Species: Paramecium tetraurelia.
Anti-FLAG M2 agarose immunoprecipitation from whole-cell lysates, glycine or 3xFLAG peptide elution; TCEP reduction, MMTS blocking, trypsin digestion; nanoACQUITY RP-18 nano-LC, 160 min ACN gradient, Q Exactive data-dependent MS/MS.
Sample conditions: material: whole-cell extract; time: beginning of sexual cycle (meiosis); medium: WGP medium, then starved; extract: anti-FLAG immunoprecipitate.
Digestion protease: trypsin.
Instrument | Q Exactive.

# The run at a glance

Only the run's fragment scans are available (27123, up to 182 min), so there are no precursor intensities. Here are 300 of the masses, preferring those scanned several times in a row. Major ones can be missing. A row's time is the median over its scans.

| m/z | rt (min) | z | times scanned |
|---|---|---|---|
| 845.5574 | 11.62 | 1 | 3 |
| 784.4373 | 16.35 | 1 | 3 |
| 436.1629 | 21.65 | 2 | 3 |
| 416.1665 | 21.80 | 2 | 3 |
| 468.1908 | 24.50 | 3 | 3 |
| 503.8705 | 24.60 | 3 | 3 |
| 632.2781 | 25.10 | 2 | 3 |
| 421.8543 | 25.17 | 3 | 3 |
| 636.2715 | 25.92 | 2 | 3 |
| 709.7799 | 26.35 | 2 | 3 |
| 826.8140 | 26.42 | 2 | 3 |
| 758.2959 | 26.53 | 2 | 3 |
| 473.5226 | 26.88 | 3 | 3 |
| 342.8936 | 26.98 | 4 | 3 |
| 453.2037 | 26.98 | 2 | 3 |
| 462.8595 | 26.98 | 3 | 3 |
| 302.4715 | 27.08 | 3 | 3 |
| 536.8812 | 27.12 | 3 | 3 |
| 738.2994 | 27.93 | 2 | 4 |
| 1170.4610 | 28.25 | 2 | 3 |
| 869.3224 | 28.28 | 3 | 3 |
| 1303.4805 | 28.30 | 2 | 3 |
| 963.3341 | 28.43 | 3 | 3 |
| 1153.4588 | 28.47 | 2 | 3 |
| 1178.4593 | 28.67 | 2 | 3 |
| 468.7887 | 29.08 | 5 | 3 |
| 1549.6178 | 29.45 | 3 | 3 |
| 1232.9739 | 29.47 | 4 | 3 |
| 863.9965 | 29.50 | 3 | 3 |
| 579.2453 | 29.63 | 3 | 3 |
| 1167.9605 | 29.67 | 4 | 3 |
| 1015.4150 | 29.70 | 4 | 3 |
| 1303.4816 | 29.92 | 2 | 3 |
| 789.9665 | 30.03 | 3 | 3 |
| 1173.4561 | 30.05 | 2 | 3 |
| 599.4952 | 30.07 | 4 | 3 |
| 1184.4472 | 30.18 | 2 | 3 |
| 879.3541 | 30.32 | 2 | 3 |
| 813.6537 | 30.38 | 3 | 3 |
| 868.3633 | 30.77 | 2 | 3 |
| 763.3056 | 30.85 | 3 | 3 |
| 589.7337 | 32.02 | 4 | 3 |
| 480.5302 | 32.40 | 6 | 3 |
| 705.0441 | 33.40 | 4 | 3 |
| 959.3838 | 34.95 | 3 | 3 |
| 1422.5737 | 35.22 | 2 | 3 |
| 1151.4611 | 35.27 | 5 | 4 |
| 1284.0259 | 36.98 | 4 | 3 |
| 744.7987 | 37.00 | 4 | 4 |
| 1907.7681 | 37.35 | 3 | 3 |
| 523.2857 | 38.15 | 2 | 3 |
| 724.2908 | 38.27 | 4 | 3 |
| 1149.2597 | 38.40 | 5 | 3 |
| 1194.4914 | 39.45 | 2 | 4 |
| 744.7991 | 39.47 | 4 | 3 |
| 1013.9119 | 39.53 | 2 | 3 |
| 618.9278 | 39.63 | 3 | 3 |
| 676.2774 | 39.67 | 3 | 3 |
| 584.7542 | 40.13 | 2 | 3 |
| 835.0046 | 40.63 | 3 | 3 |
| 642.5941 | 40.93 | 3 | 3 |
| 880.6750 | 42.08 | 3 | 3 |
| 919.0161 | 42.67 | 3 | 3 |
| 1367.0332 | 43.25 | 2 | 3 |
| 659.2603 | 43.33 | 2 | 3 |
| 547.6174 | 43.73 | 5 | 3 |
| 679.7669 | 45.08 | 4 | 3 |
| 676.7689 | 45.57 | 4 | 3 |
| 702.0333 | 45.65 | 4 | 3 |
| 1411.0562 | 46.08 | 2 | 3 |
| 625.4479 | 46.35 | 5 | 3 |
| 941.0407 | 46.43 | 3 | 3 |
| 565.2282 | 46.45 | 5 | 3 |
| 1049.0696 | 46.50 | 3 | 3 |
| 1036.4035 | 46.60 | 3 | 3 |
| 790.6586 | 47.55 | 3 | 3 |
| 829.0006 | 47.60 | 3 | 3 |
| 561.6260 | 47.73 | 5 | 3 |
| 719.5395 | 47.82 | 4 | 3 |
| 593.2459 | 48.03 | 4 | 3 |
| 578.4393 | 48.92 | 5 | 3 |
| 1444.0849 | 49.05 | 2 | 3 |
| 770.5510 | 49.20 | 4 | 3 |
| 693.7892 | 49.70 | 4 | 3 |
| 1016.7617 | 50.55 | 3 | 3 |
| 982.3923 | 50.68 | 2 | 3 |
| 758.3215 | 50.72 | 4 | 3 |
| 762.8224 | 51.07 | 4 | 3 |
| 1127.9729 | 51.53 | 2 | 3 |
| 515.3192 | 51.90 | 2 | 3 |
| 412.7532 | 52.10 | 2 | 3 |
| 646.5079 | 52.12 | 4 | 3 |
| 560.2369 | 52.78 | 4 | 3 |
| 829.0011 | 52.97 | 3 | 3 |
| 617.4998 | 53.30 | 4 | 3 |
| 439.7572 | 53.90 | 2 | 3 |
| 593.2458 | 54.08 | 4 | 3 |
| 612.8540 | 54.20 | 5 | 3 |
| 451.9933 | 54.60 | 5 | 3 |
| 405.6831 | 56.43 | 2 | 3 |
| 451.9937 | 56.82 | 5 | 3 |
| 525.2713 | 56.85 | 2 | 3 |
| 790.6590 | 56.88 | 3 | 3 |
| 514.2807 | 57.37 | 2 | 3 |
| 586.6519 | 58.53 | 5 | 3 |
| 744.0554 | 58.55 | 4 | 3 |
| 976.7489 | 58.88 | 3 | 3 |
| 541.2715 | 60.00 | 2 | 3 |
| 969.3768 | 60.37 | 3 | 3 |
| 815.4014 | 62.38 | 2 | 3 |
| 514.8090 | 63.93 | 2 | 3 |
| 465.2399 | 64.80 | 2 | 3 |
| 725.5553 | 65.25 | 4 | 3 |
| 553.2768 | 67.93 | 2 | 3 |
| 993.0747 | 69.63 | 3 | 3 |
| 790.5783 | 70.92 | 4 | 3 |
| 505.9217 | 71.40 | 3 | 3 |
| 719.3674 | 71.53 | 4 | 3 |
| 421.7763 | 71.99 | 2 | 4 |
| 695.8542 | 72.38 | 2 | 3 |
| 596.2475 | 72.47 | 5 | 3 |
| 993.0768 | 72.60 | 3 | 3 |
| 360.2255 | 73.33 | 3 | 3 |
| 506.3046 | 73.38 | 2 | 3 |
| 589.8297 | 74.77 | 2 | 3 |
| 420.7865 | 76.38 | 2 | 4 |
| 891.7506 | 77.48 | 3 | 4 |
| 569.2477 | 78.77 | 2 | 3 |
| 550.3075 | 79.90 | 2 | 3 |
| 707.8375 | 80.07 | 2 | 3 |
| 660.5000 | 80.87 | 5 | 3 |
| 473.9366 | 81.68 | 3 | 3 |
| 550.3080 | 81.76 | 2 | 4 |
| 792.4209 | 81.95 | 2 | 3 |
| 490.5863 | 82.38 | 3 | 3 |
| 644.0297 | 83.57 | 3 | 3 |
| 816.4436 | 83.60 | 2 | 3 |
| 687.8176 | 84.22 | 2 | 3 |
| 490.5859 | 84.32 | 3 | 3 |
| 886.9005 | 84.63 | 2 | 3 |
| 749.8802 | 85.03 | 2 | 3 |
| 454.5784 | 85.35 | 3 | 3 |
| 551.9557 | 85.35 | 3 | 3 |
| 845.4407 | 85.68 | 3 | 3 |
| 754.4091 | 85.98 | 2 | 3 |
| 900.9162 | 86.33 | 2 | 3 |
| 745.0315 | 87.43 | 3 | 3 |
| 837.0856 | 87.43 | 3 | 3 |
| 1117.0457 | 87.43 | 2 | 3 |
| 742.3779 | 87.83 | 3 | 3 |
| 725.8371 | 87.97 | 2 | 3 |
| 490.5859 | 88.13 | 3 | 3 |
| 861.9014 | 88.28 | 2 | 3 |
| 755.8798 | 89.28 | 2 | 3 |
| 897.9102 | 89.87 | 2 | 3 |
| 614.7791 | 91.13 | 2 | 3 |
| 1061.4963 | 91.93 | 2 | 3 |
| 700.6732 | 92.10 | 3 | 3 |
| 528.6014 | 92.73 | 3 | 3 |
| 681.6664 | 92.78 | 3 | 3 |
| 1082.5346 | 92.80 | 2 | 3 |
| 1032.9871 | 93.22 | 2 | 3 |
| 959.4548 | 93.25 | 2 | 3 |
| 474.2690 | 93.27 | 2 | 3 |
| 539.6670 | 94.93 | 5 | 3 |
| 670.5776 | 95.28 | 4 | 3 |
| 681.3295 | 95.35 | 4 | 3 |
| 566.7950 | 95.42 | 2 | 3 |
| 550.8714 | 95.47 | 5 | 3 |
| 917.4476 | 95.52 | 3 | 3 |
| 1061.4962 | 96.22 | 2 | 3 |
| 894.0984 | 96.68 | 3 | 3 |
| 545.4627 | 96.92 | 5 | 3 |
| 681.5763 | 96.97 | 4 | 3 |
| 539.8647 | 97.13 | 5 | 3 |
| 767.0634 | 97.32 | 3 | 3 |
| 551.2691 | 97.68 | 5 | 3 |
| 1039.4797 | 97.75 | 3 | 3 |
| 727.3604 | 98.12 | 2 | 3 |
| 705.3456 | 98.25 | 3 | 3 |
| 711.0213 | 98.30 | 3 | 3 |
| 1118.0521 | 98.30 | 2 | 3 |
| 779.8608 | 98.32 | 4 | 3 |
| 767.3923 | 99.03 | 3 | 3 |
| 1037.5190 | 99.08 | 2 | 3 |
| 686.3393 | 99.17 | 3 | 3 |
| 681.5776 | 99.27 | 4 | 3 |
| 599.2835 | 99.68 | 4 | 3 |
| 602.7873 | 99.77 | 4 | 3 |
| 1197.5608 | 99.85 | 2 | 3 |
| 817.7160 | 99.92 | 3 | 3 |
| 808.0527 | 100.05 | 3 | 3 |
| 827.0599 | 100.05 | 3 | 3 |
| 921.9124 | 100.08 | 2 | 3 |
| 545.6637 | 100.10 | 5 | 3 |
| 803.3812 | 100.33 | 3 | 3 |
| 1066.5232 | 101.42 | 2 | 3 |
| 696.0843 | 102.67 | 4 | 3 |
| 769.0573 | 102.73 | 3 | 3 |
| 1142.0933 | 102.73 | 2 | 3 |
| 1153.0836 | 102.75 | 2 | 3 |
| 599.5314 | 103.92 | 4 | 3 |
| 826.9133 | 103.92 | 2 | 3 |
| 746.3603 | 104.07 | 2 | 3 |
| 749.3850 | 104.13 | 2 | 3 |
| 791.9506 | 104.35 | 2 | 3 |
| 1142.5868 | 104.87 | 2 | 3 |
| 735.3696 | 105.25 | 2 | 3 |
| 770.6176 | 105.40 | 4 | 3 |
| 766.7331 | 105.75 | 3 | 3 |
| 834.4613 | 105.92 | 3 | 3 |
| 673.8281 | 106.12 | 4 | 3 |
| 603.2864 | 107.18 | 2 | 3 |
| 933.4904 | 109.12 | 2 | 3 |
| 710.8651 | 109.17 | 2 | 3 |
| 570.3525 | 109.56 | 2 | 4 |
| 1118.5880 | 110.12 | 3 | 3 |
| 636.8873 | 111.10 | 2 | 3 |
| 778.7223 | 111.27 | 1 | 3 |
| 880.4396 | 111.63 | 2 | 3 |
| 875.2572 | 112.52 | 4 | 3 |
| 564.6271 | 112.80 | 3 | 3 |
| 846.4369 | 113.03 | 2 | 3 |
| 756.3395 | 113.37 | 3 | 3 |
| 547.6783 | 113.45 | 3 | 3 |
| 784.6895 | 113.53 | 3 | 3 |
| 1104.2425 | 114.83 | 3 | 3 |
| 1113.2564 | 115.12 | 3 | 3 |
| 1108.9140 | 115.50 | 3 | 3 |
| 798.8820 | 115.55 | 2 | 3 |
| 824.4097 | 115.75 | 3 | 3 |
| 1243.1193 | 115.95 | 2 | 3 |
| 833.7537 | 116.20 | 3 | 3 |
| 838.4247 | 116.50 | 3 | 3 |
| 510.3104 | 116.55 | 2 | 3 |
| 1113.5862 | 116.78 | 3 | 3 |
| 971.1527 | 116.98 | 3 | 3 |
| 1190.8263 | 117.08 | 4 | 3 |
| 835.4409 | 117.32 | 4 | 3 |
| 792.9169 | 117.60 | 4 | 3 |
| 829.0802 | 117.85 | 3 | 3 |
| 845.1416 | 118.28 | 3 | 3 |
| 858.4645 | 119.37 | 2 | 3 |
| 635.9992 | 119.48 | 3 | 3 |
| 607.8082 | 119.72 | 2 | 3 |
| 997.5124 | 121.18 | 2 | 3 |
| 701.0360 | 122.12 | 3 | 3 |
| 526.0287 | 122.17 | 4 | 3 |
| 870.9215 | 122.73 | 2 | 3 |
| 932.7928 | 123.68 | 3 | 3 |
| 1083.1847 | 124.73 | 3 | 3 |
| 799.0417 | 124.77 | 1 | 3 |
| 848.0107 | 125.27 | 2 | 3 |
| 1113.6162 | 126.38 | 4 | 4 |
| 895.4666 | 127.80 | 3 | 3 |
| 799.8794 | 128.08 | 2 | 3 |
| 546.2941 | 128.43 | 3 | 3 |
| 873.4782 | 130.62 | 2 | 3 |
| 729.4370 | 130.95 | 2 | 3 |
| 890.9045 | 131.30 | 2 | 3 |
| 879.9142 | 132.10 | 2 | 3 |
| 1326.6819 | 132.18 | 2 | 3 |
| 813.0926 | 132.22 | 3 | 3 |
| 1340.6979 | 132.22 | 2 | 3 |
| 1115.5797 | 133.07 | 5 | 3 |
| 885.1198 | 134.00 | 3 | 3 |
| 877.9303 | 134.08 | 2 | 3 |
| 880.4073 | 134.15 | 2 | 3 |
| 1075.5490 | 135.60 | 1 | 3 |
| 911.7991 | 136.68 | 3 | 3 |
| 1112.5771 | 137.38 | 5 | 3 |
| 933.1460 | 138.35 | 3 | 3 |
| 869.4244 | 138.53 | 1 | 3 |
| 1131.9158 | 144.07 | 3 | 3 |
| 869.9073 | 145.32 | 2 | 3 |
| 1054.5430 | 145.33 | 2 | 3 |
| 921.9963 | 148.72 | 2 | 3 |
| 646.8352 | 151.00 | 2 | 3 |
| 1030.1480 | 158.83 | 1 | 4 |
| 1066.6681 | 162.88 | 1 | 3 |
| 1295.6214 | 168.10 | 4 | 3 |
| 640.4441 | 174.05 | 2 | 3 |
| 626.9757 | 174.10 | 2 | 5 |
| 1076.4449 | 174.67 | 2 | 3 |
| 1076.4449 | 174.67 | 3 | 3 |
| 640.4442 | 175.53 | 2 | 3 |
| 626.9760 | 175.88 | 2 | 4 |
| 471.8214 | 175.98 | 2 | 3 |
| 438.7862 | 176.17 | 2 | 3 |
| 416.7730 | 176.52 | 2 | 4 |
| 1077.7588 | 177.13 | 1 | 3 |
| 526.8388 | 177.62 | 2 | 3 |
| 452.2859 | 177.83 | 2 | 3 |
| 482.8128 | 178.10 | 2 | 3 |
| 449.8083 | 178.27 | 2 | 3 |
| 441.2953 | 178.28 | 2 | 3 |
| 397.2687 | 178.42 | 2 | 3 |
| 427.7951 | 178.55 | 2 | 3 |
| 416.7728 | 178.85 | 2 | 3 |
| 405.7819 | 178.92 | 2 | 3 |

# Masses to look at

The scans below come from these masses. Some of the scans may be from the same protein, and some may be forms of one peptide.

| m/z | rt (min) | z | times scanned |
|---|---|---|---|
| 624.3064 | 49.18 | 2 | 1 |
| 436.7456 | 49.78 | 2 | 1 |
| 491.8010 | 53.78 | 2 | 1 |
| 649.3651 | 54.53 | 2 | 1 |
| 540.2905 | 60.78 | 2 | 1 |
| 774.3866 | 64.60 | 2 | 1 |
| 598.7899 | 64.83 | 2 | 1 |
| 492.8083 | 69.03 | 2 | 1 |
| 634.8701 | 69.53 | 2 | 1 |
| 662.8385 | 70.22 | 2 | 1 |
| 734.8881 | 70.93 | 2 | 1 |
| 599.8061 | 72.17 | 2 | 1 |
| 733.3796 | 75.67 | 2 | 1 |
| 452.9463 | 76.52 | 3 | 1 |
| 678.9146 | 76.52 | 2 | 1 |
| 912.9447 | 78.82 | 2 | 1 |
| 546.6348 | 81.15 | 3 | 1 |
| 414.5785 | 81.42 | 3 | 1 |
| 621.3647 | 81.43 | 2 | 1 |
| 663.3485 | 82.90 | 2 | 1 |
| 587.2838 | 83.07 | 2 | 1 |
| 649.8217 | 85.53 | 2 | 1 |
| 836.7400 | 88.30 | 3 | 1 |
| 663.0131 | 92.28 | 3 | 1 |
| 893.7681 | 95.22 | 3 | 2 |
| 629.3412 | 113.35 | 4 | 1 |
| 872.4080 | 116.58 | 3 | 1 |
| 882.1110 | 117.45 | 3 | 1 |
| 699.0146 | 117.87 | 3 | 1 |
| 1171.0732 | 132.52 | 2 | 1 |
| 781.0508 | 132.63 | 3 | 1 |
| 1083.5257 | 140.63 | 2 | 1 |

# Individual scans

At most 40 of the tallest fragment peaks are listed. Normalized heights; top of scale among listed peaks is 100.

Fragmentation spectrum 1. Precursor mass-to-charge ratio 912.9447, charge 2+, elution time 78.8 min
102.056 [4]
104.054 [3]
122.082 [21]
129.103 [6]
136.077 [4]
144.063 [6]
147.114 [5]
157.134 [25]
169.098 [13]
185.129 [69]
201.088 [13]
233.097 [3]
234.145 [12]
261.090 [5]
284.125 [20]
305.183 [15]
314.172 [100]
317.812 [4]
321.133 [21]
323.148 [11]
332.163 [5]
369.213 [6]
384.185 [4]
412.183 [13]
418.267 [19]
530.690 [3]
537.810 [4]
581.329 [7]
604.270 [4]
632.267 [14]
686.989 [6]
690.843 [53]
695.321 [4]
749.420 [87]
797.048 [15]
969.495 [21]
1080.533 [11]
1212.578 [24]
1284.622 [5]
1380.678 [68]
Explained peaks: 102.056 imm(E); 104.054 imm(M); 129.103 y1-H2O; 136.077 imm(Y); 147.114 y1; 157.134 a2; 169.098 PA internal; 185.129 b2; 201.088 AE internal; 233.097 EM-CO internal; 234.145 y2; 261.090 EM internal; 284.125 PAD internal; 305.183 y3; 314.172 b3; 332.163 YPA internal; 412.183 PADQ internal; 418.267 y4; 581.329 y5; 632.267 PADQGY internal; 690.843 y13++; 749.420 y7; 969.495 y9; 1080.533 y10-NH3; 1212.578 y11; 1380.678 y13
Peptide call: LAEMPADQGYPAYLASK
How sure: 99%
From: H(+)-transporting two-sector ATPase (vhaA1, Q4UJ82)

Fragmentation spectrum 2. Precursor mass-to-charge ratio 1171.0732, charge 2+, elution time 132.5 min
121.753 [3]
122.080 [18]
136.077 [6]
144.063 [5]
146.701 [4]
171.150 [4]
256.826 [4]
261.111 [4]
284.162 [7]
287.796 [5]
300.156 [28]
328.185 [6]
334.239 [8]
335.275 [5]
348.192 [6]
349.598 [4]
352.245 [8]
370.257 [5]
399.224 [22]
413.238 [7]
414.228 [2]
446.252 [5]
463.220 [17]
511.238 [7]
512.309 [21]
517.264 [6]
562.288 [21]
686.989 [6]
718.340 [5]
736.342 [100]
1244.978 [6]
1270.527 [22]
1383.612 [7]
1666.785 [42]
Explained peaks: 136.077 imm(Y); 284.162 PSV internal; 300.156 LDA internal; 328.185 b3; 348.192 ALY internal; 399.224 b4; 413.238 LDAL internal; 463.220 DALY internal; 511.238 y5; 512.309 b5; 736.342 y8; 1270.527 y14; 1383.612 y15; 1666.785 y18
Peptide call: VLDALYPSVLGGTCCIPGAFGCGK
How sure: 90%
From: H(+)-transporting two-sector ATPase (vhaA1, Q4UJ82)

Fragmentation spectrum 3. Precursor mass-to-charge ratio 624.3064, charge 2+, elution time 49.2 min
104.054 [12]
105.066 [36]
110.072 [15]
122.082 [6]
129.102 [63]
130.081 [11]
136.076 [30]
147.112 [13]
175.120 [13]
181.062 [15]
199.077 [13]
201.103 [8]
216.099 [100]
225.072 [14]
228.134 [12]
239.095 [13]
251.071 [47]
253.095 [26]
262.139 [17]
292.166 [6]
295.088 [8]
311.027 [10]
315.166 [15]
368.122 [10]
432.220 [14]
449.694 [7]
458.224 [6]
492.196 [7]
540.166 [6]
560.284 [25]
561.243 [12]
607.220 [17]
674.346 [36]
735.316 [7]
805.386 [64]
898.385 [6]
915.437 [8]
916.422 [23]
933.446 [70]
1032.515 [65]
Explained peaks: 104.054 imm(M); 175.120 y1; 216.099 b2; 228.134 QV internal; 315.166 b3; 432.220 y3; 458.224 y7-H2O++; 674.346 y5; 805.386 y6; 915.437 y7-H2O; 916.422 y7-NH3; 933.446 y7; 1032.515 y8
Peptide call: SQVQMLEQER
How sure: 99%
From: Uncharacterized protein (GSPATT00010783001, A0CUZ8)

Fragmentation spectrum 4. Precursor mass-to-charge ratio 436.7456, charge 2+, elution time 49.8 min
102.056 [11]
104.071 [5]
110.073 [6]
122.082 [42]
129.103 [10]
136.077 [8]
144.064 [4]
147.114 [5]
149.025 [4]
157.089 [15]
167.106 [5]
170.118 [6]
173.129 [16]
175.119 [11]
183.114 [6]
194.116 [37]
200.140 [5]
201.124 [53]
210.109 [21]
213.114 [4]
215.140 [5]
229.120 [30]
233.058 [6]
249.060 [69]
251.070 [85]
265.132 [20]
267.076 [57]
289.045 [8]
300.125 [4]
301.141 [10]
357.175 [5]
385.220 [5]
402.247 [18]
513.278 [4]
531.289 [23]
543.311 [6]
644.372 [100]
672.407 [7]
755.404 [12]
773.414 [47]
Explained peaks: 102.056 imm(E); 175.119 y1; 201.124 a2; 229.120 b2; 357.175 LEN internal; 385.220 y3-NH3; 402.247 y3; 513.278 y4-H2O; 531.289 y4; 644.372 y5; 755.404 y6-H2O; 773.414 y6
Peptide call: VELENIR
How sure: 99%
From: Uncharacterized protein (GSPATT00010783001, A0CUZ8)

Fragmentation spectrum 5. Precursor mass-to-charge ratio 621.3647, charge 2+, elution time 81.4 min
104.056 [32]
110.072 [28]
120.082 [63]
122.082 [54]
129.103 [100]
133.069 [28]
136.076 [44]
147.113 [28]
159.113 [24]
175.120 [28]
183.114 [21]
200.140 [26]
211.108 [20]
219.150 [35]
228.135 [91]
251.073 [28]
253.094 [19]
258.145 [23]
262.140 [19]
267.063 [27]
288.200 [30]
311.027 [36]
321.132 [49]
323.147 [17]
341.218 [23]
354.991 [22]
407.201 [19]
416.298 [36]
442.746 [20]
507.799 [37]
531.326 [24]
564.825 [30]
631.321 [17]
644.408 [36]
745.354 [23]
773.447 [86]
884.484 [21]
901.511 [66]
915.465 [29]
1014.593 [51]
Explained peaks: 175.120 y1; 200.140 a2; 211.108 b2-NH3; 228.135 b2; 288.200 y2; 341.218 b3; 416.298 y3; 442.746 y7-NH3++; 507.799 y8++; 531.326 y4; 564.825 y9++; 644.408 y5; 773.447 y6; 884.484 y7-NH3; 901.511 y7; 1014.593 y8
Peptide call: LNLQELDKLR
How sure: 99%
From: Uncharacterized protein (GSPATT00010783001, A0CUZ8)

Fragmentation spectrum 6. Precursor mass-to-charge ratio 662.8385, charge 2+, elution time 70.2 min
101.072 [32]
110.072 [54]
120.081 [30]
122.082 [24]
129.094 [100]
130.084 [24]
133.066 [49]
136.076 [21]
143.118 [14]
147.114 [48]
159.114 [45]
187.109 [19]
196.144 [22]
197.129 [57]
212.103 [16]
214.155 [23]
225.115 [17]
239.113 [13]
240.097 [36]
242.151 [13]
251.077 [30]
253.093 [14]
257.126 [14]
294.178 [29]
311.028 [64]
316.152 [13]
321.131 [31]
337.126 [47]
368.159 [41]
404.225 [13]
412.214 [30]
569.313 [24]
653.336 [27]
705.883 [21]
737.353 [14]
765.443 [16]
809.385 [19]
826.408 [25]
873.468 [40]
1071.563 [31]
Explained peaks: 101.072 a1; 120.081 imm(F); 130.084 y1-NH3; 147.114 y1; 239.113 b2-H2O; 240.097 b2-NH3; 257.126 b2; 294.178 y2; 368.159 b3-NH3; 569.313 y4; 653.336 precursor-H2O++; 737.353 b6-H2O; 809.385 y6-NH3; 826.408 y6
Peptide call: QQQIQEFQFK selected as M+1
How sure: 99%
From: Uncharacterized protein (GSPATT00010783001, A0CUZ8)

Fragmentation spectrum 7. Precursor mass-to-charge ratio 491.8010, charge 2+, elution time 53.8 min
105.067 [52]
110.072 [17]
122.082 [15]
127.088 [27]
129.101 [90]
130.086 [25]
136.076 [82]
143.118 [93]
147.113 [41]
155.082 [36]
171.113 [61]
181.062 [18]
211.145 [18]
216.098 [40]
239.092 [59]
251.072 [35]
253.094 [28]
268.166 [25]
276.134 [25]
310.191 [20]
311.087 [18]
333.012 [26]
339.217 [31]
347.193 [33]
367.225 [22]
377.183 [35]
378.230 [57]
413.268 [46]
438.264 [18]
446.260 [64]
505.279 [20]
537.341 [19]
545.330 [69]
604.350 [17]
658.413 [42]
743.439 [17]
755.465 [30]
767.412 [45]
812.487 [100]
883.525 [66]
Explained peaks: 127.088 GP-CO internal; 129.101 y1-H2O; 130.086 y1-NH3; 143.118 a2; 147.113 y1; 155.082 GP internal; 171.113 b2; 211.145 PL internal; 268.166 GPL internal; 347.193 y3; 378.230 y7++; 438.264 b5; 446.260 y4; 537.341 b6; 545.330 y5; 658.413 y6; 755.465 y7; 812.487 y8; 883.525 y9
Peptide call: VAGPLVVAEK
How sure: 99%
From: H(+)-transporting two-sector ATPase (vhaA1, Q4UJ82)

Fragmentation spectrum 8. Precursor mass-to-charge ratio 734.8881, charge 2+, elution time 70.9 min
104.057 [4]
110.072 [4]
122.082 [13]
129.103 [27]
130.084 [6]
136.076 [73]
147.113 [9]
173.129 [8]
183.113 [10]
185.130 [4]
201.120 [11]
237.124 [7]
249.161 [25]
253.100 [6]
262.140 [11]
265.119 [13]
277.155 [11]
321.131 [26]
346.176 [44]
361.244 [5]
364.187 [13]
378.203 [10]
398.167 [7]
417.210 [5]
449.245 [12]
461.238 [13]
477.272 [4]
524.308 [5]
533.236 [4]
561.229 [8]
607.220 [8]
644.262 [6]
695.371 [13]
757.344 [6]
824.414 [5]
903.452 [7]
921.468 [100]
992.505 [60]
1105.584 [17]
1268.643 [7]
Explained peaks: 129.103 y1-H2O; 130.084 y1-NH3; 136.076 imm(Y); 147.113 y1; 173.129 a2; 183.113 b2-H2O; 185.130 IA internal; 201.120 b2; 237.124 TY-CO internal; 249.161 YI-CO internal; 265.119 TY internal; 277.155 YI internal; 346.176 b3-H2O; 361.244 y3; 364.187 b3; 378.203 TYI internal; 398.167 PEGN internal; 461.238 y8++; 477.272 b4; 524.308 y4; 561.229 PEGNY internal; 695.371 y6; 824.414 y7; 903.452 y8-H2O; 921.468 y8; 992.505 y9; 1105.584 y10; 1268.643 y11
Peptide call: VTYIAPEGNYTLK
How sure: 99%
From: H(+)-transporting two-sector ATPase (vhaA1, Q4UJ82)

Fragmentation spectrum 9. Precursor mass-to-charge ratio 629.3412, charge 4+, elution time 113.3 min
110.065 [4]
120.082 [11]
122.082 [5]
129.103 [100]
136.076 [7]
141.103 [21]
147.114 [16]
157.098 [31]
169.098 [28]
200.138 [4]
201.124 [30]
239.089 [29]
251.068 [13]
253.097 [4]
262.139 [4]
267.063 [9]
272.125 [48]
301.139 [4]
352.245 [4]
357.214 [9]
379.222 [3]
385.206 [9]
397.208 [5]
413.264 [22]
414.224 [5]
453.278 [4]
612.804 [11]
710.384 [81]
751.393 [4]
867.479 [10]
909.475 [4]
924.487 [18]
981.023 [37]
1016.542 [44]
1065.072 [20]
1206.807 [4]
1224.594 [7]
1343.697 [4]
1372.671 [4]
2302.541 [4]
Explained peaks: 120.082 imm(F); 129.103 a2; 141.103 PA-CO internal; 147.114 y1; 157.098 b2; 169.098 PA internal; 201.124 SL internal; 272.125 b3; 357.214 a4; 385.206 b4; 397.208 DIPA internal; 453.278 y8++; 710.384 y18+++; 909.475 b9; 924.487 y15++; 981.023 y16++; 1016.542 y17++; 1065.072 y18++
Peptide call: GVDIPALDQDRIWEFKPSSLVK selected as M+1
How sure: 90%
From: H(+)-transporting two-sector ATPase (vhaA1, Q4UJ82)

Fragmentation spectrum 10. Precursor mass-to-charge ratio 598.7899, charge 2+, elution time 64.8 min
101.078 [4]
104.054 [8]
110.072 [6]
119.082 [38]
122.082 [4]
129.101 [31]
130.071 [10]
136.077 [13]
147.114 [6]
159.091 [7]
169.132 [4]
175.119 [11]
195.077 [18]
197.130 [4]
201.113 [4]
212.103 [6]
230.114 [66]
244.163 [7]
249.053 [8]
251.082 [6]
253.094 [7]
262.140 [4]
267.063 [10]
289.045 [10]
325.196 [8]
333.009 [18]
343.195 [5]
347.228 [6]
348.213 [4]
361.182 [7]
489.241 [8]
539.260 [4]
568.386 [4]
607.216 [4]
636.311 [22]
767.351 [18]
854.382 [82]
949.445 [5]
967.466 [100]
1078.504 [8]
Explained peaks: 104.054 imm(M); 175.119 y1; 212.103 b2-H2O; 230.114 b2; 343.195 b3; 361.182 y3; 489.241 y4; 539.260 y9-H2O++; 636.311 y5; 767.351 y6; 854.382 y7; 967.466 y8; 1078.504 y9-NH3
Peptide call: TQLSMFQGER
How sure: 99%
From: Uncharacterized protein (GSPATT00010783001, A0CUZ8)

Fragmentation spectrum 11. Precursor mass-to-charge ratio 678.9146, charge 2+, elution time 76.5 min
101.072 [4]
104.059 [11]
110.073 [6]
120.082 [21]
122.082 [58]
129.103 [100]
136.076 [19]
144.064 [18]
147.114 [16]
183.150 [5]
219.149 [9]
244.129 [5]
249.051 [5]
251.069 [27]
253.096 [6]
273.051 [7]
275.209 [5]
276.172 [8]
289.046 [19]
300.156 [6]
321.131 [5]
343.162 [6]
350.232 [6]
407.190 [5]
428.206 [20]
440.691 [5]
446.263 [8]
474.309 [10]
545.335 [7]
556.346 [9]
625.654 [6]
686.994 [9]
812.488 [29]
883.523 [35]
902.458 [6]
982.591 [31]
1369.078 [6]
Against scan 7, the neutral mass is about 374.23 Da heavier. Recurring here: scan 7's y1, y4 and y9. Moved by the same mass: that scan's b2 to 545.335 (b5 here), b5 to 812.488 (b8 here).
Explained peaks: 120.082 imm(F); 129.103 y1-H2O; 147.114 y1; 219.149 a2; 300.156 VAE internal; 446.263 y4; 474.309 b4; 545.335 b5; 812.488 b8; 883.523 y9; 982.591 y10
Peptide call: VFKVAGPLVVAEK
How sure: 99%
From: H(+)-transporting two-sector ATPase (vhaA1, Q4UJ82)

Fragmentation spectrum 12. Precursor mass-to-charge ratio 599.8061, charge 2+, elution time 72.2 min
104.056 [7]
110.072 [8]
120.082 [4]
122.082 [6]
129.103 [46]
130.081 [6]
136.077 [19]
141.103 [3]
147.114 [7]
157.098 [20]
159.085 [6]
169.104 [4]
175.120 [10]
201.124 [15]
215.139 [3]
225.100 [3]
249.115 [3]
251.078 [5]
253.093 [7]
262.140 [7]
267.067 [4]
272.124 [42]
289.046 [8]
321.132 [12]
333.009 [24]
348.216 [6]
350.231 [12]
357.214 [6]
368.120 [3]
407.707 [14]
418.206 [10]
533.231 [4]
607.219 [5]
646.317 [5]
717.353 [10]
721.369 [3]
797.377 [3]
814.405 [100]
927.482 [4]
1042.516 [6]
Explained peaks: 129.103 a2; 157.098 b2; 175.120 y1; 272.124 b3; 407.707 y7++; 418.206 y3; 533.231 y4; 646.317 y5; 717.353 y6; 797.377 y7-NH3; 814.405 y7; 927.482 y8; 1042.516 y9
Peptide call: GVDIPALDQDR
How sure: 99%
From: H(+)-transporting two-sector ATPase (vhaA1, Q4UJ82)

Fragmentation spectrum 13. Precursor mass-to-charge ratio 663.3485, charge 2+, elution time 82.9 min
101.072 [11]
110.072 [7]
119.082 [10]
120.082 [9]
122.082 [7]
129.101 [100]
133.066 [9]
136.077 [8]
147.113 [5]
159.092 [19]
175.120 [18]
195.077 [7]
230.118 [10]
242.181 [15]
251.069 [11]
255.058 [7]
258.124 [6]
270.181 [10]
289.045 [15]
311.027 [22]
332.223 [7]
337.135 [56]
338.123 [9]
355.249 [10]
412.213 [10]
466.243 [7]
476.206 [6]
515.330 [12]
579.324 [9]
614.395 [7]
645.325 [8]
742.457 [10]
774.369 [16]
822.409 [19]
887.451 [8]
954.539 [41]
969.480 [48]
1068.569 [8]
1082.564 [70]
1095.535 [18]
Explained peaks: 101.072 imm(Q); 159.092 imm(W); 175.120 y1; 258.124 b2; 515.330 y5; 614.395 y6; 742.457 y7; 954.539 y9; 1068.569 y10
Peptide call: WANPDQVAGLVR
How sure: 99%
From: Dihydropteridine reductase (GSPATT00017447001, A0DJ73)
Looks chimeric with: LKLFNEIYQR [z=2] - 466.243 y3; 579.324 y4; 822.409 y6; 969.480 y7; 1082.564 y8

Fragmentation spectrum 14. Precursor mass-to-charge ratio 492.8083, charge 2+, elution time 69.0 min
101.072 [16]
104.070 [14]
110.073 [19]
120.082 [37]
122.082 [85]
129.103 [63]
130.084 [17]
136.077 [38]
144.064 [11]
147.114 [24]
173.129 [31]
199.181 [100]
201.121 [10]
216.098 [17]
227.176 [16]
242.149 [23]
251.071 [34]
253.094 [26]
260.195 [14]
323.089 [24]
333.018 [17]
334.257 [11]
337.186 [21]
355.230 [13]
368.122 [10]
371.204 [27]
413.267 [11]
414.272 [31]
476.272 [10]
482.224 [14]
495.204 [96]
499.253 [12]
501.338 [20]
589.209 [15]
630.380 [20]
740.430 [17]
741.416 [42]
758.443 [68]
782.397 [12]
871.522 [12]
Explained peaks: 101.072 imm(Q); 129.103 y1-H2O; 130.084 y1-NH3; 147.114 y1; 199.181 a2; 227.176 b2; 260.195 y2; 355.230 b3; 371.204 y6-NH3++; 499.253 QELQ internal; 501.338 y4; 630.380 y5; 740.430 y6-H2O; 741.416 y6-NH3; 758.443 y6; 871.522 y7
Peptide call: LIQELQIK
How sure: 95%
From: Uncharacterized protein (GSPATT00010783001, A0CUZ8)

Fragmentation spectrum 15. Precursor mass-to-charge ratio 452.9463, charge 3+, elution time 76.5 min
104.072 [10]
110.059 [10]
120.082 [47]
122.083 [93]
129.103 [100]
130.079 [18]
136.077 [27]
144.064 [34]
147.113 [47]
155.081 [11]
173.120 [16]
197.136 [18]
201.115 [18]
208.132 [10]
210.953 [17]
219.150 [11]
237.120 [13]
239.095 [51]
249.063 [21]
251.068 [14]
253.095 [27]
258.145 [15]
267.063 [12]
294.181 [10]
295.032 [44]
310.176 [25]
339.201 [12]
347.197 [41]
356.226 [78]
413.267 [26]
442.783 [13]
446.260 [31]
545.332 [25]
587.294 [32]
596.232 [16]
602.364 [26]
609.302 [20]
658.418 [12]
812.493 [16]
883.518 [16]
Same neutral mass as scan 11, at another charge and at about the same time. Recurring here: scan 11's b8, y1, y4 and y9.
Explained peaks: 120.082 imm(F); 129.103 y1-H2O; 147.113 y1; 219.150 a2; 258.145 y2-H2O; 339.201 AGPL internal; 347.197 y3; 446.260 y4; 545.332 y5; 602.364 b6; 658.418 y6; 812.493 b8; 883.518 y9
Peptide call: VFKVAGPLVVAEK
How sure: 99%
From: H(+)-transporting two-sector ATPase (vhaA1, Q4UJ82)

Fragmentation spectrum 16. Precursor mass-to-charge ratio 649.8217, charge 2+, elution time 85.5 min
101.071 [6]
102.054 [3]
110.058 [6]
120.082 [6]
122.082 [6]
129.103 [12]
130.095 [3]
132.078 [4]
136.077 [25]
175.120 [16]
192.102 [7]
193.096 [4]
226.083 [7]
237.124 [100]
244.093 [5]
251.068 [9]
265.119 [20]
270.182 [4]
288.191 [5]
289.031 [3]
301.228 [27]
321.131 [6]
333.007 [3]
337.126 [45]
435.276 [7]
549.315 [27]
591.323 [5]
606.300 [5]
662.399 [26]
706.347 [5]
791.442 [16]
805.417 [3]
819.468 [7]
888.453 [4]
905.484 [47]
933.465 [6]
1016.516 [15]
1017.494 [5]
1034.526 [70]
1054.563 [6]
Explained peaks: 102.054 imm(E); 120.082 imm(F); 136.077 imm(Y); 175.120 y1; 226.083 EN-H2O internal; 237.124 a2; 244.093 EN internal; 265.119 b2; 435.276 y3; 549.315 y4; 662.399 y5; 791.442 y6; 888.453 y7-NH3; 905.484 y7; 1016.516 y8-H2O; 1017.494 y8-NH3; 1034.526 y8
Peptide call: TYENEINFLR
How sure: 99%
From: Uncharacterized protein (GSPATT00010783001, A0CUZ8)

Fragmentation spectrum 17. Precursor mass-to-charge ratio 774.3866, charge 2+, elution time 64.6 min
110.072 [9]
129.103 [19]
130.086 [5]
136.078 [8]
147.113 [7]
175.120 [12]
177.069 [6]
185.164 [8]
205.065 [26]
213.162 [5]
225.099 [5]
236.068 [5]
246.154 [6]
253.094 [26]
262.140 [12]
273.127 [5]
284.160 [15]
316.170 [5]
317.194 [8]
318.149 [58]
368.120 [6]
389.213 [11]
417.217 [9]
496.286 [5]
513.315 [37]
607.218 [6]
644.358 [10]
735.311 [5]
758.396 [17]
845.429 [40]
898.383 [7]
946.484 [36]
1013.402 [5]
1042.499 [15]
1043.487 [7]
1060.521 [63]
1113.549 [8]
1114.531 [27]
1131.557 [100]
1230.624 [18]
Explained peaks: 175.120 y1; 177.069 a2; 185.164 LV-CO internal; 205.065 b2; 213.162 LV internal; 246.154 y2; 316.170 CLV internal; 317.194 y3; 318.149 b3; 417.217 b4; 496.286 y5-NH3; 513.315 y5; 644.358 y6; 758.396 y7; 845.429 y8; 946.484 y9; 1042.499 y10-H2O; 1043.487 y10-NH3; 1060.521 y10; 1113.549 y11-H2O; 1114.531 y11-NH3; 1131.557 y11; 1230.624 y12
Peptide call: TCLVANTSNMPVAAR
How sure: 99%
From: H(+)-transporting two-sector ATPase (vhaA1, Q4UJ82)

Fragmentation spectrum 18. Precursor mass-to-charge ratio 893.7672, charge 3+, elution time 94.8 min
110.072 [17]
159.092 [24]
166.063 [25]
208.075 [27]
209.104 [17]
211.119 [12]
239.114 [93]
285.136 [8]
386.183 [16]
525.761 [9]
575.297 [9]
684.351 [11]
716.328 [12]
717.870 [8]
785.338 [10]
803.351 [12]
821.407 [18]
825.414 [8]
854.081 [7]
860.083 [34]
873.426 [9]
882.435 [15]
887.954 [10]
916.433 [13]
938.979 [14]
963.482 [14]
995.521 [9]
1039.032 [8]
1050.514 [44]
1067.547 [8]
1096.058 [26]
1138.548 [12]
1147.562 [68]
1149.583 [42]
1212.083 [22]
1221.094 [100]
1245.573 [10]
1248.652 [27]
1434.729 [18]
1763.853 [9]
Explained peaks: none
Peptide call: unassigned

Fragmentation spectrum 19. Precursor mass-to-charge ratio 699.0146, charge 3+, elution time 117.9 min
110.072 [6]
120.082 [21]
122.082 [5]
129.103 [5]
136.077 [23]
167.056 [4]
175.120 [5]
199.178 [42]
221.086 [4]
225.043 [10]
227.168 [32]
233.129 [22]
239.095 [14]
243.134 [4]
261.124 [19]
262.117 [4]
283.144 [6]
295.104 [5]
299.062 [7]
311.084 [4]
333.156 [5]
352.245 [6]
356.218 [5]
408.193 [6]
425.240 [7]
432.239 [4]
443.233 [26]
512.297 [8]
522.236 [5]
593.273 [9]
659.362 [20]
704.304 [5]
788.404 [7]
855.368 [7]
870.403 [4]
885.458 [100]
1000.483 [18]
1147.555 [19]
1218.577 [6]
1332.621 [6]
Explained peaks: 110.072 imm(H); 120.082 imm(F); 136.077 imm(Y); 175.120 y1; 199.178 a2; 233.129 PY-CO internal; 243.134 LE internal; 261.124 PY internal; 262.117 FN internal; 333.156 FNA internal; 356.218 b3; 408.193 PYF internal; 443.233 y7++; 512.297 y4; 522.236 PYFN internal; 593.273 PYFNA internal; 659.362 y5; 788.404 y6; 870.403 y14++; 885.458 y7; 1000.483 y8; 1147.555 y9; 1218.577 y10; 1332.621 y11
Peptide call: ILEPYFNAFDPEFSHLR
How sure: 99%
From: H(+)-transporting two-sector ATPase (vhaA1, Q4UJ82)

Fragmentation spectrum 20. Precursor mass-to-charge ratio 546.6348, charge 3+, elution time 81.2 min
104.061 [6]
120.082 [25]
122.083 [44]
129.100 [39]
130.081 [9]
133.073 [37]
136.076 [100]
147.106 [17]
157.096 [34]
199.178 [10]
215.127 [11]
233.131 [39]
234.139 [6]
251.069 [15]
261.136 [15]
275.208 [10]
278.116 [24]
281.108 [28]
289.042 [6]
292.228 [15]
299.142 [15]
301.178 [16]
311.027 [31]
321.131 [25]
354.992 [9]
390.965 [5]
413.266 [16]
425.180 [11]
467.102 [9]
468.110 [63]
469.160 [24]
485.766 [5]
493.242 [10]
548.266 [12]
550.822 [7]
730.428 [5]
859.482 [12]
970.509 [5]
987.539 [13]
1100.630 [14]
Explained peaks: 120.082 imm(F); 136.076 imm(Y); 275.208 y2; 278.116 b2; 425.180 b3; 485.766 y8-NH3++; 550.822 y9++; 859.482 y7; 970.509 y8-NH3; 987.539 y8; 1100.630 y9
Peptide call: YNFIIQENEIVKK
How sure: 99%
From: Uncharacterized protein (GSPATT00010783001, A0CUZ8)

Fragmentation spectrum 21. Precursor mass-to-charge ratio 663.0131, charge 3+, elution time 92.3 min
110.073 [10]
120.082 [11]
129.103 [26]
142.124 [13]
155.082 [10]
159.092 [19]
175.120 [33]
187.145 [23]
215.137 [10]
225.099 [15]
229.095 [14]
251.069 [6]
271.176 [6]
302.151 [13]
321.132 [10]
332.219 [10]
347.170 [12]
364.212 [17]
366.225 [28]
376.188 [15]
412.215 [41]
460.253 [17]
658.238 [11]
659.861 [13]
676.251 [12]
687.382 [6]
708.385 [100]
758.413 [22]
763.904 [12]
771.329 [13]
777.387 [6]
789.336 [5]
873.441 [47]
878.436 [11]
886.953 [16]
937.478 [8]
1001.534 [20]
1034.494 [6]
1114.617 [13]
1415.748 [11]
Explained peaks: 120.082 imm(F); 155.082 PG internal; 175.120 y1; 187.145 a2; 215.137 b2; 229.095 NN internal; 302.151 PGF internal; 347.170 y3; 460.253 y4; 659.861 y12++; 687.382 y6; 708.385 y13++; 758.413 y7; 763.904 y14-H2O++; 873.441 y8; 878.436 y16-NH3++; 886.953 y16++; 937.478 y17++; 1001.534 y9; 1114.617 y10; 1415.748 y13
Peptide call: LTNNEPGFLKDANLLGDR
How sure: 99%
From: Uncharacterized protein (GSPATT00020858001, A0DVY8)

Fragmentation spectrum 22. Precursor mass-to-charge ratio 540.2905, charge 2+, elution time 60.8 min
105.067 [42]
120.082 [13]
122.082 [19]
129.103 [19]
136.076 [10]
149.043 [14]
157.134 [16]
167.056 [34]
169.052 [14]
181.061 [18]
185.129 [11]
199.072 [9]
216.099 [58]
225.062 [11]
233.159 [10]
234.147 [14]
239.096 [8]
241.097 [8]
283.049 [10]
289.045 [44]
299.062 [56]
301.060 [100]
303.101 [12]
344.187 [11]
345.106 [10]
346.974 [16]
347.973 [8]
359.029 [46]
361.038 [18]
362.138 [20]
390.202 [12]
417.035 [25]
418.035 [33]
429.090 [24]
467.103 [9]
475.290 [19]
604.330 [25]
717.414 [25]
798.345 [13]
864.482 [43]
Explained peaks: 120.082 imm(F); 129.103 y1-H2O; 199.072 b2-NH3; 216.099 b2; 234.147 y2; 344.187 y3-H2O; 390.202 FIE internal; 475.290 y4; 604.330 y5; 717.414 y6; 864.482 y7
Peptide call: SQFIELQSK
How sure: 95%
From: Uncharacterized protein (GSPATT00010783001, A0CUZ8)

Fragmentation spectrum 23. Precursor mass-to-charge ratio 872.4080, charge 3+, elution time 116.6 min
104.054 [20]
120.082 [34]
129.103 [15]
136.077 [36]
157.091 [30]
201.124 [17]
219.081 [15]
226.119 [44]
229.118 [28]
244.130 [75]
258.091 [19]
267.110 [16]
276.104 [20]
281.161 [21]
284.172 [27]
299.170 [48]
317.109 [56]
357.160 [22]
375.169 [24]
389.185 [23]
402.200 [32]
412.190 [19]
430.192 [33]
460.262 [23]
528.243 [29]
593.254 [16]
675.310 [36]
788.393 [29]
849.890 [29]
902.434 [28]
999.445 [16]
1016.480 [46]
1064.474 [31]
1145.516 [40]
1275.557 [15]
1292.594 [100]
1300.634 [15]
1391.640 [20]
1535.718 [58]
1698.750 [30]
Explained peaks: 104.054 imm(M); 120.082 imm(F); 129.103 a2; 136.077 imm(Y); 201.124 IS internal; 219.081 SM internal; 226.119 b3-H2O; 229.118 DI internal; 244.130 b3; 267.110 EH internal; 284.172 y2; 317.109 SGGD internal; 357.160 b4-H2O; 375.169 b4; 389.185 GSMI internal; 528.243 y4; 675.310 y5; 788.393 y6; 849.890 y14++; 902.434 y7; 999.445 y8-NH3; 1016.480 y8; 1064.474 y19++; 1145.516 y9; 1275.557 y10-NH3; 1292.594 y10; 1391.640 y11; 1535.718 y13; 1698.750 y14
Peptide call: VGSMISGGDIYGSVFENNLFDEHK
How sure: 99%
From: H(+)-transporting two-sector ATPase (vhaA1, Q4UJ82)

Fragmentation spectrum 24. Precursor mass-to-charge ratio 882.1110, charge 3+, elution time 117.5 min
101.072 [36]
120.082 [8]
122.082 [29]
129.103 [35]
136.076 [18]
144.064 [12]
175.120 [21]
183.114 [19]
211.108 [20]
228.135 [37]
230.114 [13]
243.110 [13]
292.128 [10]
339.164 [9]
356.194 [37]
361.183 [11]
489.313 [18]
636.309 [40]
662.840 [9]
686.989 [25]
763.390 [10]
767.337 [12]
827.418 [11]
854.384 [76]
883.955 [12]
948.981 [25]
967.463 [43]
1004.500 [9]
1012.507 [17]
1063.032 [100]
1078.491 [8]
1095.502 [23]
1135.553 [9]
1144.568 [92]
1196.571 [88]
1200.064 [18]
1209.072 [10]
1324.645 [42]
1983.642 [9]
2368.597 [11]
Explained peaks: 101.072 imm(Q); 120.082 imm(F); 136.076 imm(Y); 175.120 y1; 211.108 b2-NH3; 228.135 b2; 230.114 TQ internal; 243.110 NQ internal; 292.128 QY internal; 339.164 b3-NH3; 356.194 b3; 361.183 y3; 636.309 y5; 662.840 y11++; 767.337 y6; 827.418 y14++; 854.384 y7; 883.955 y15++; 967.463 y8; 1004.500 b17++; 1012.507 y17++; 1063.032 y18++; 1078.491 y9-NH3; 1135.553 y19-H2O++; 1144.568 y19++; 1196.571 y10; 1200.064 y20-NH3++; 1324.645 y11
Peptide call: LNQYTQEIESLKTQLSMFQGER selected as M+1
How sure: 99%
From: Uncharacterized protein (GSPATT00010783001, A0CUZ8)

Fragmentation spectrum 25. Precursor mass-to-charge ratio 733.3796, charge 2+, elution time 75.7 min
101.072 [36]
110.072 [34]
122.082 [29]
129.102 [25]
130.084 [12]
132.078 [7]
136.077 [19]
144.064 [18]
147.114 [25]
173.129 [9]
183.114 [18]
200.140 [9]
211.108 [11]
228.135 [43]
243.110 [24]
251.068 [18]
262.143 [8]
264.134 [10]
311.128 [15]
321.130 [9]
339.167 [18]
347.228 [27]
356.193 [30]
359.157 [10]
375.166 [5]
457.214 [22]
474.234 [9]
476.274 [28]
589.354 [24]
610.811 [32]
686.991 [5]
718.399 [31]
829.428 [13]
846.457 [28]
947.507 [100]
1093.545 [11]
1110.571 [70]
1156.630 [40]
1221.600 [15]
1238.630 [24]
Explained peaks: 101.072 imm(Q); 129.102 y1-H2O; 130.084 y1-NH3; 136.077 imm(Y); 147.114 y1; 200.140 a2; 211.108 b2-NH3; 228.135 b2; 243.110 NQ internal; 339.167 b3-NH3; 347.228 y3; 356.193 b3; 359.157 TQE internal; 476.274 y4; 589.354 y5; 610.811 y10-H2O++; 718.399 y6; 829.428 y7-NH3; 846.457 y7; 947.507 y8; 1093.545 y9-NH3; 1110.571 y9; 1221.600 y10-NH3; 1238.630 y10
Peptide call: LNQYTQEIESLK
How sure: 99%
From: Uncharacterized protein (GSPATT00010783001, A0CUZ8)

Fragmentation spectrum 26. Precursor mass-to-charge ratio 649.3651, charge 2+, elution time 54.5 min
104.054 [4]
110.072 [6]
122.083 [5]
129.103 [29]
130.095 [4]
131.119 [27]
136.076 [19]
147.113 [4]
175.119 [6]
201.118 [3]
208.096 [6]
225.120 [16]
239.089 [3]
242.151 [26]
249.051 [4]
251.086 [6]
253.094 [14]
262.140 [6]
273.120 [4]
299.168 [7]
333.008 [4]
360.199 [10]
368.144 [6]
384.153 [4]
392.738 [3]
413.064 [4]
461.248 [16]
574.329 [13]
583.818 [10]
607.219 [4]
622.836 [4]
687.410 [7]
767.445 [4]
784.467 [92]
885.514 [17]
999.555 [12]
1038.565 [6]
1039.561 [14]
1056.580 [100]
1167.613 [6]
Explained peaks: 175.119 y1; 225.120 b2-NH3; 242.151 b2; 273.120 GNT internal; 299.168 b3; 360.199 y3; 392.738 y7++; 461.248 y4; 574.329 y5; 583.818 y11-H2O++; 687.410 y6; 767.445 y7-NH3; 784.467 y7; 885.514 y8; 999.555 y9; 1038.565 y10-H2O; 1039.561 y10-NH3; 1056.580 y10; 1167.613 y11-NH3
Peptide call: LQGNTPLLTGQR
How sure: 99%
From: H(+)-transporting two-sector ATPase (vhaA1, Q4UJ82)

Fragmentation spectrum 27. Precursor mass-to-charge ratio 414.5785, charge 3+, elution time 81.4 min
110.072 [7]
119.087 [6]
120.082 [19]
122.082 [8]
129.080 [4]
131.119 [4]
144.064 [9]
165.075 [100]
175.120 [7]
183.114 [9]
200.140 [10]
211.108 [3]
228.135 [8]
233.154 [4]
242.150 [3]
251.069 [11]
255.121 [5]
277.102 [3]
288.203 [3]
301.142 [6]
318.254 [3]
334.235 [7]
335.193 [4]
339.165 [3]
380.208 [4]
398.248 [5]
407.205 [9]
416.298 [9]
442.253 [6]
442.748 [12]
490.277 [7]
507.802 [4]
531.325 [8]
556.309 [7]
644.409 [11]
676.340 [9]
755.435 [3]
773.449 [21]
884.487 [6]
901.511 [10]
The same neutral mass as scan 5, in a different charge state and at about the same time. Shared peaks include that scan's y1, y2, y3, y4, y5, y6, y7 and y8++.
Explained peaks: 175.120 y1; 200.140 a2; 211.108 b2-NH3; 228.135 b2; 288.203 y2; 416.298 y3; 442.253 y7-H2O++; 442.748 y7-NH3++; 507.802 y8++; 531.325 y4; 556.309 y9-NH3++; 644.409 y5; 755.435 y6-H2O; 773.449 y6; 884.487 y7-NH3; 901.511 y7
Peptide call: LNLQELDKLR
How sure: 99%
From: Uncharacterized protein (GSPATT00010783001, A0CUZ8)

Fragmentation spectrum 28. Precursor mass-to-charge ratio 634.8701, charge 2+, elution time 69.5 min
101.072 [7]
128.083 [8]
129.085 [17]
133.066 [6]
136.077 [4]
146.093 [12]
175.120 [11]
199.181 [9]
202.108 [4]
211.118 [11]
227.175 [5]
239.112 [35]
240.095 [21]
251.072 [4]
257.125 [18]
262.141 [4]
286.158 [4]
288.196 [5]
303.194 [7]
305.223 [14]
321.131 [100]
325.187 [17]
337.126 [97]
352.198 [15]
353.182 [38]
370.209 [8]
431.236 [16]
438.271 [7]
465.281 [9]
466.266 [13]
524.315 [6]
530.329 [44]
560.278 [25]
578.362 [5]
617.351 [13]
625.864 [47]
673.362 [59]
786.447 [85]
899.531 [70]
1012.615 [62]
Explained peaks: 101.072 a1; 175.120 y1; 199.181 II-CO internal; 227.175 II internal; 239.112 b2-H2O; 240.095 b2-NH3; 257.125 b2; 352.198 b3-H2O; 353.182 b3-NH3; 370.209 b3; 431.236 y3; 465.281 b4-H2O; 466.266 b4-NH3; 560.278 y4; 578.362 b5-H2O; 625.864 precursor-H2O++; 673.362 y5; 786.447 y6; 899.531 y7; 1012.615 y8
Peptide call: QQIIILEQQR
How sure: 99%
From: Uncharacterized protein (GSPATT00010783001, A0CUZ8)

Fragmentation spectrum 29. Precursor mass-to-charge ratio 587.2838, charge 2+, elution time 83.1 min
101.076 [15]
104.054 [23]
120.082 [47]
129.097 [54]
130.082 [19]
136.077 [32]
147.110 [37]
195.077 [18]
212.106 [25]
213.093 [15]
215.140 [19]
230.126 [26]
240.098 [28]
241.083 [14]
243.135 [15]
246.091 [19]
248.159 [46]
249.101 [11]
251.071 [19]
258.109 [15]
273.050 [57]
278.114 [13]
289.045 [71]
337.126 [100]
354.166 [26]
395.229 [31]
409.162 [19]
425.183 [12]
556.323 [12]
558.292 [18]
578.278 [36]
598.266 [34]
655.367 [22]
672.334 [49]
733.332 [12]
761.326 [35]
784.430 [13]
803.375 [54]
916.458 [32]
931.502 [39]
Explained peaks: 104.054 imm(M); 120.082 imm(F); 136.077 imm(Y); 215.140 EL-CO internal; 240.098 b2-H2O; 241.083 b2-NH3; 243.135 EL internal; 246.091 MN internal; 248.159 y2; 258.109 b2; 278.114 NY internal; 354.166 b3-NH3; 395.229 y3; 425.183 NYF internal; 558.292 y4; 578.278 precursor-H2O++; 598.266 b5-H2O; 672.334 y5; 761.326 b6-H2O; 803.375 y6; 916.458 y7
Peptide call: QELMNYFTK
How sure: 99%
From: H(+)-transporting two-sector ATPase (vhaA1, Q4UJ82)

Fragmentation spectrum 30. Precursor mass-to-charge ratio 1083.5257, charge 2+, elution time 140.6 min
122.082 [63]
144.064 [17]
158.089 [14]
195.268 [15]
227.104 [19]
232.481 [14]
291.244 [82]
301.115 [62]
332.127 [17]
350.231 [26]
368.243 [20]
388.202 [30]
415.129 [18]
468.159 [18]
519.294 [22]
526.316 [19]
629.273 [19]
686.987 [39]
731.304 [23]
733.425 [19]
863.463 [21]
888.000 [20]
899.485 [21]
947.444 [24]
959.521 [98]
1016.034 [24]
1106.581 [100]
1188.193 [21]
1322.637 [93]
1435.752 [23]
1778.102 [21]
Explained peaks: 301.115 b3; 332.127 EMA internal; 388.202 y3-H2O; 415.129 b4-NH3; 519.294 y4; 731.304 b7; 733.425 y6; 959.521 y8; 1106.581 y9; 1435.752 y12
Peptide call: GNEMAEVLSEFPELTIQMK
How sure: 90%
From: H(+)-transporting two-sector ATPase (vhaA1, Q4UJ82)

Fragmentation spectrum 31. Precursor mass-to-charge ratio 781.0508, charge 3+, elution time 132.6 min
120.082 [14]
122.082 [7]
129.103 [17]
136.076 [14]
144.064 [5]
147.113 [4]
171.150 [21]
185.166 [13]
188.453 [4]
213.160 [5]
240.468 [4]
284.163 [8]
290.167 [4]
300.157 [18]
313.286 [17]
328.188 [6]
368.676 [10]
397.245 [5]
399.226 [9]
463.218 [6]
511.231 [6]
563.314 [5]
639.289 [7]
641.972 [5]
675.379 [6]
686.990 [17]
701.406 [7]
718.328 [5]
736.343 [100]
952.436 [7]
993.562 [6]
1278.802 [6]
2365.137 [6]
The same neutral mass as scan 2, at another charge and at about the same time. The peaks in common include scan 2's b3, b4, y5 and y8.
Explained peaks: 120.082 imm(F); 129.103 y1-H2O; 136.076 imm(Y); 147.113 y1; 185.166 a2; 213.160 b2; 284.163 PSV internal; 300.157 LDA internal; 328.188 b3; 368.676 y8++; 397.245 PSVL internal; 399.226 b4; 463.218 DALY internal; 511.231 y5; 639.289 y7; 675.379 b6; 736.343 y8; 952.436 y10
Peptide call: VLDALYPSVLGGTCCIPGAFGCGK
How sure: 90%
From: H(+)-transporting two-sector ATPase (vhaA1, Q4UJ82)

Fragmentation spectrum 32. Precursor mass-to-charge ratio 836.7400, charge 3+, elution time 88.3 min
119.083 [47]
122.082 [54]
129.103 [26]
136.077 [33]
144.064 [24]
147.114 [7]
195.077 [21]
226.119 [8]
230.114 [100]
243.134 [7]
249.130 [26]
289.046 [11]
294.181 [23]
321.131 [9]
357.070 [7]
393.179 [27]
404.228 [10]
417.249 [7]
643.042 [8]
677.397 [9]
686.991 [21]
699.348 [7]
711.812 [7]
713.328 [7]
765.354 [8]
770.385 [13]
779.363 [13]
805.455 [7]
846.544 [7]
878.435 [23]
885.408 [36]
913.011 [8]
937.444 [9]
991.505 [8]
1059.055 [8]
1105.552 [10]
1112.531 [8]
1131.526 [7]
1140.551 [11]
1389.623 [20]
Explained peaks: 129.103 y1-H2O; 136.077 imm(Y); 147.114 y1; 230.114 b2; 243.134 LE internal; 294.181 y2; 393.179 b3; 404.228 y3-H2O; 699.348 y5; 770.385 y6; 885.408 y7; 937.444 y15++; 1112.531 y9; 1131.526 y18-NH3++; 1389.623 y11
Peptide call: TQYLELENKYNNLDANYQFK
How sure: 99%
From: Uncharacterized protein (GSPATT00010783001, A0CUZ8)

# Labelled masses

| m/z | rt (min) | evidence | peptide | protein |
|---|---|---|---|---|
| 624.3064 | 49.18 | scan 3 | SQVQMLEQER | Uncharacterized protein (A0CUZ8) |
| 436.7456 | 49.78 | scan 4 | VELENIR | Uncharacterized protein (A0CUZ8) |
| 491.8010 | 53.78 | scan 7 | VAGPLVVAEK | vhaA1 |
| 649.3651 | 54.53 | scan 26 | LQGNTPLLTGQR | vhaA1 |
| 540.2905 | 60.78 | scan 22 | SQFIELQSK | Uncharacterized protein (A0CUZ8) |
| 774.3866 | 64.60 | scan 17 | TCLVANTSNMPVAAR | vhaA1 |
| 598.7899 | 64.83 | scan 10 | TQLSMFQGER | Uncharacterized protein (A0CUZ8) |
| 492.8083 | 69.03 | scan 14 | LIQELQIK | Uncharacterized protein (A0CUZ8) |
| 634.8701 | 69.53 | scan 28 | QQIIILEQQR | Uncharacterized protein (A0CUZ8) |
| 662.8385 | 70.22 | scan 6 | QQQIQEFQFK selected as M+1 | Uncharacterized protein (A0CUZ8) |
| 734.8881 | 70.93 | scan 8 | VTYIAPEGNYTLK | vhaA1 |
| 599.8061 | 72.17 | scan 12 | GVDIPALDQDR | vhaA1 |
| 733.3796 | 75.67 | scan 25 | LNQYTQEIESLK | Uncharacterized protein (A0CUZ8) |
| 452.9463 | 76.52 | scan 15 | VFKVAGPLVVAEK | vhaA1 |
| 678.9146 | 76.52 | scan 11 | VFKVAGPLVVAEK | vhaA1 |
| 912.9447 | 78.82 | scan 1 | LAEMPADQGYPAYLASK | vhaA1 |
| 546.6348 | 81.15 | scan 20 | YNFIIQENEIVKK | Uncharacterized protein (A0CUZ8) |
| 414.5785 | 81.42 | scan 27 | LNLQELDKLR | Uncharacterized protein (A0CUZ8) |
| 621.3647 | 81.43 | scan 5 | LNLQELDKLR | Uncharacterized protein (A0CUZ8) |
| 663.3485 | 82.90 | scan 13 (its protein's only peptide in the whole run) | WANPDQVAGLVR | Dihydropteridine reductase (A0DJ73) (rests on one peptide) |
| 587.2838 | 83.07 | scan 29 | QELMNYFTK | vhaA1 |
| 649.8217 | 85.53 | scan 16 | TYENEINFLR | Uncharacterized protein (A0CUZ8) |
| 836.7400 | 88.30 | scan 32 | TQYLELENKYNNLDANYQFK | Uncharacterized protein (A0CUZ8) |
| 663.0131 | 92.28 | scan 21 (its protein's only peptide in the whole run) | LTNNEPGFLKDANLLGDR | Uncharacterized protein (A0DVY8) (rests on one peptide) |
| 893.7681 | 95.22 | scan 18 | unknown | - |
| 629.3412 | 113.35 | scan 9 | GVDIPALDQDRIWEFKPSSLVK selected as M+1 | vhaA1 |
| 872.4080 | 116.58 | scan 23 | VGSMISGGDIYGSVFENNLFDEHK | vhaA1 |
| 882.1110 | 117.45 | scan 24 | LNQYTQEIESLKTQLSMFQGER selected as M+1 | Uncharacterized protein (A0CUZ8) |
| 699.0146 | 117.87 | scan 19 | ILEPYFNAFDPEFSHLR | vhaA1 |
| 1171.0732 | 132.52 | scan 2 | VLDALYPSVLGGTCCIPGAFGCGK | vhaA1 |
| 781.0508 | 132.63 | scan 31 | VLDALYPSVLGGTCCIPGAFGCGK | vhaA1 |
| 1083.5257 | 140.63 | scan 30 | GNEMAEVLSEFPELTIQMK | vhaA1 |

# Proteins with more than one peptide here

- Scans 1, 2, 7, 8, 9, 11, 12, 15, 17, 19, 23, 26, 29, 30 and 31: 13 peptides of H(+)-transporting two-sector ATPase (vhaA1, Q4UJ82). These scans cover residues 22-34, 122-167, 178-190, 223-258, 283-301, 311-325, 367-383, 462-478 and 595-603 of its 618 residues.
- Scans 3, 4, 5, 6, 10, 14, 16, 20, 22, 24, 25, 27, 28 and 32: 13 peptides of Uncharacterized protein (GSPATT00010783001, A0CUZ8). These scans cover residues 577-584, 624-632, 672-691, 716-728, 775-784, 823-832, 861-870, 913-922, 951-957, 1117-1126 and 1361-1382 of its 1389 residues.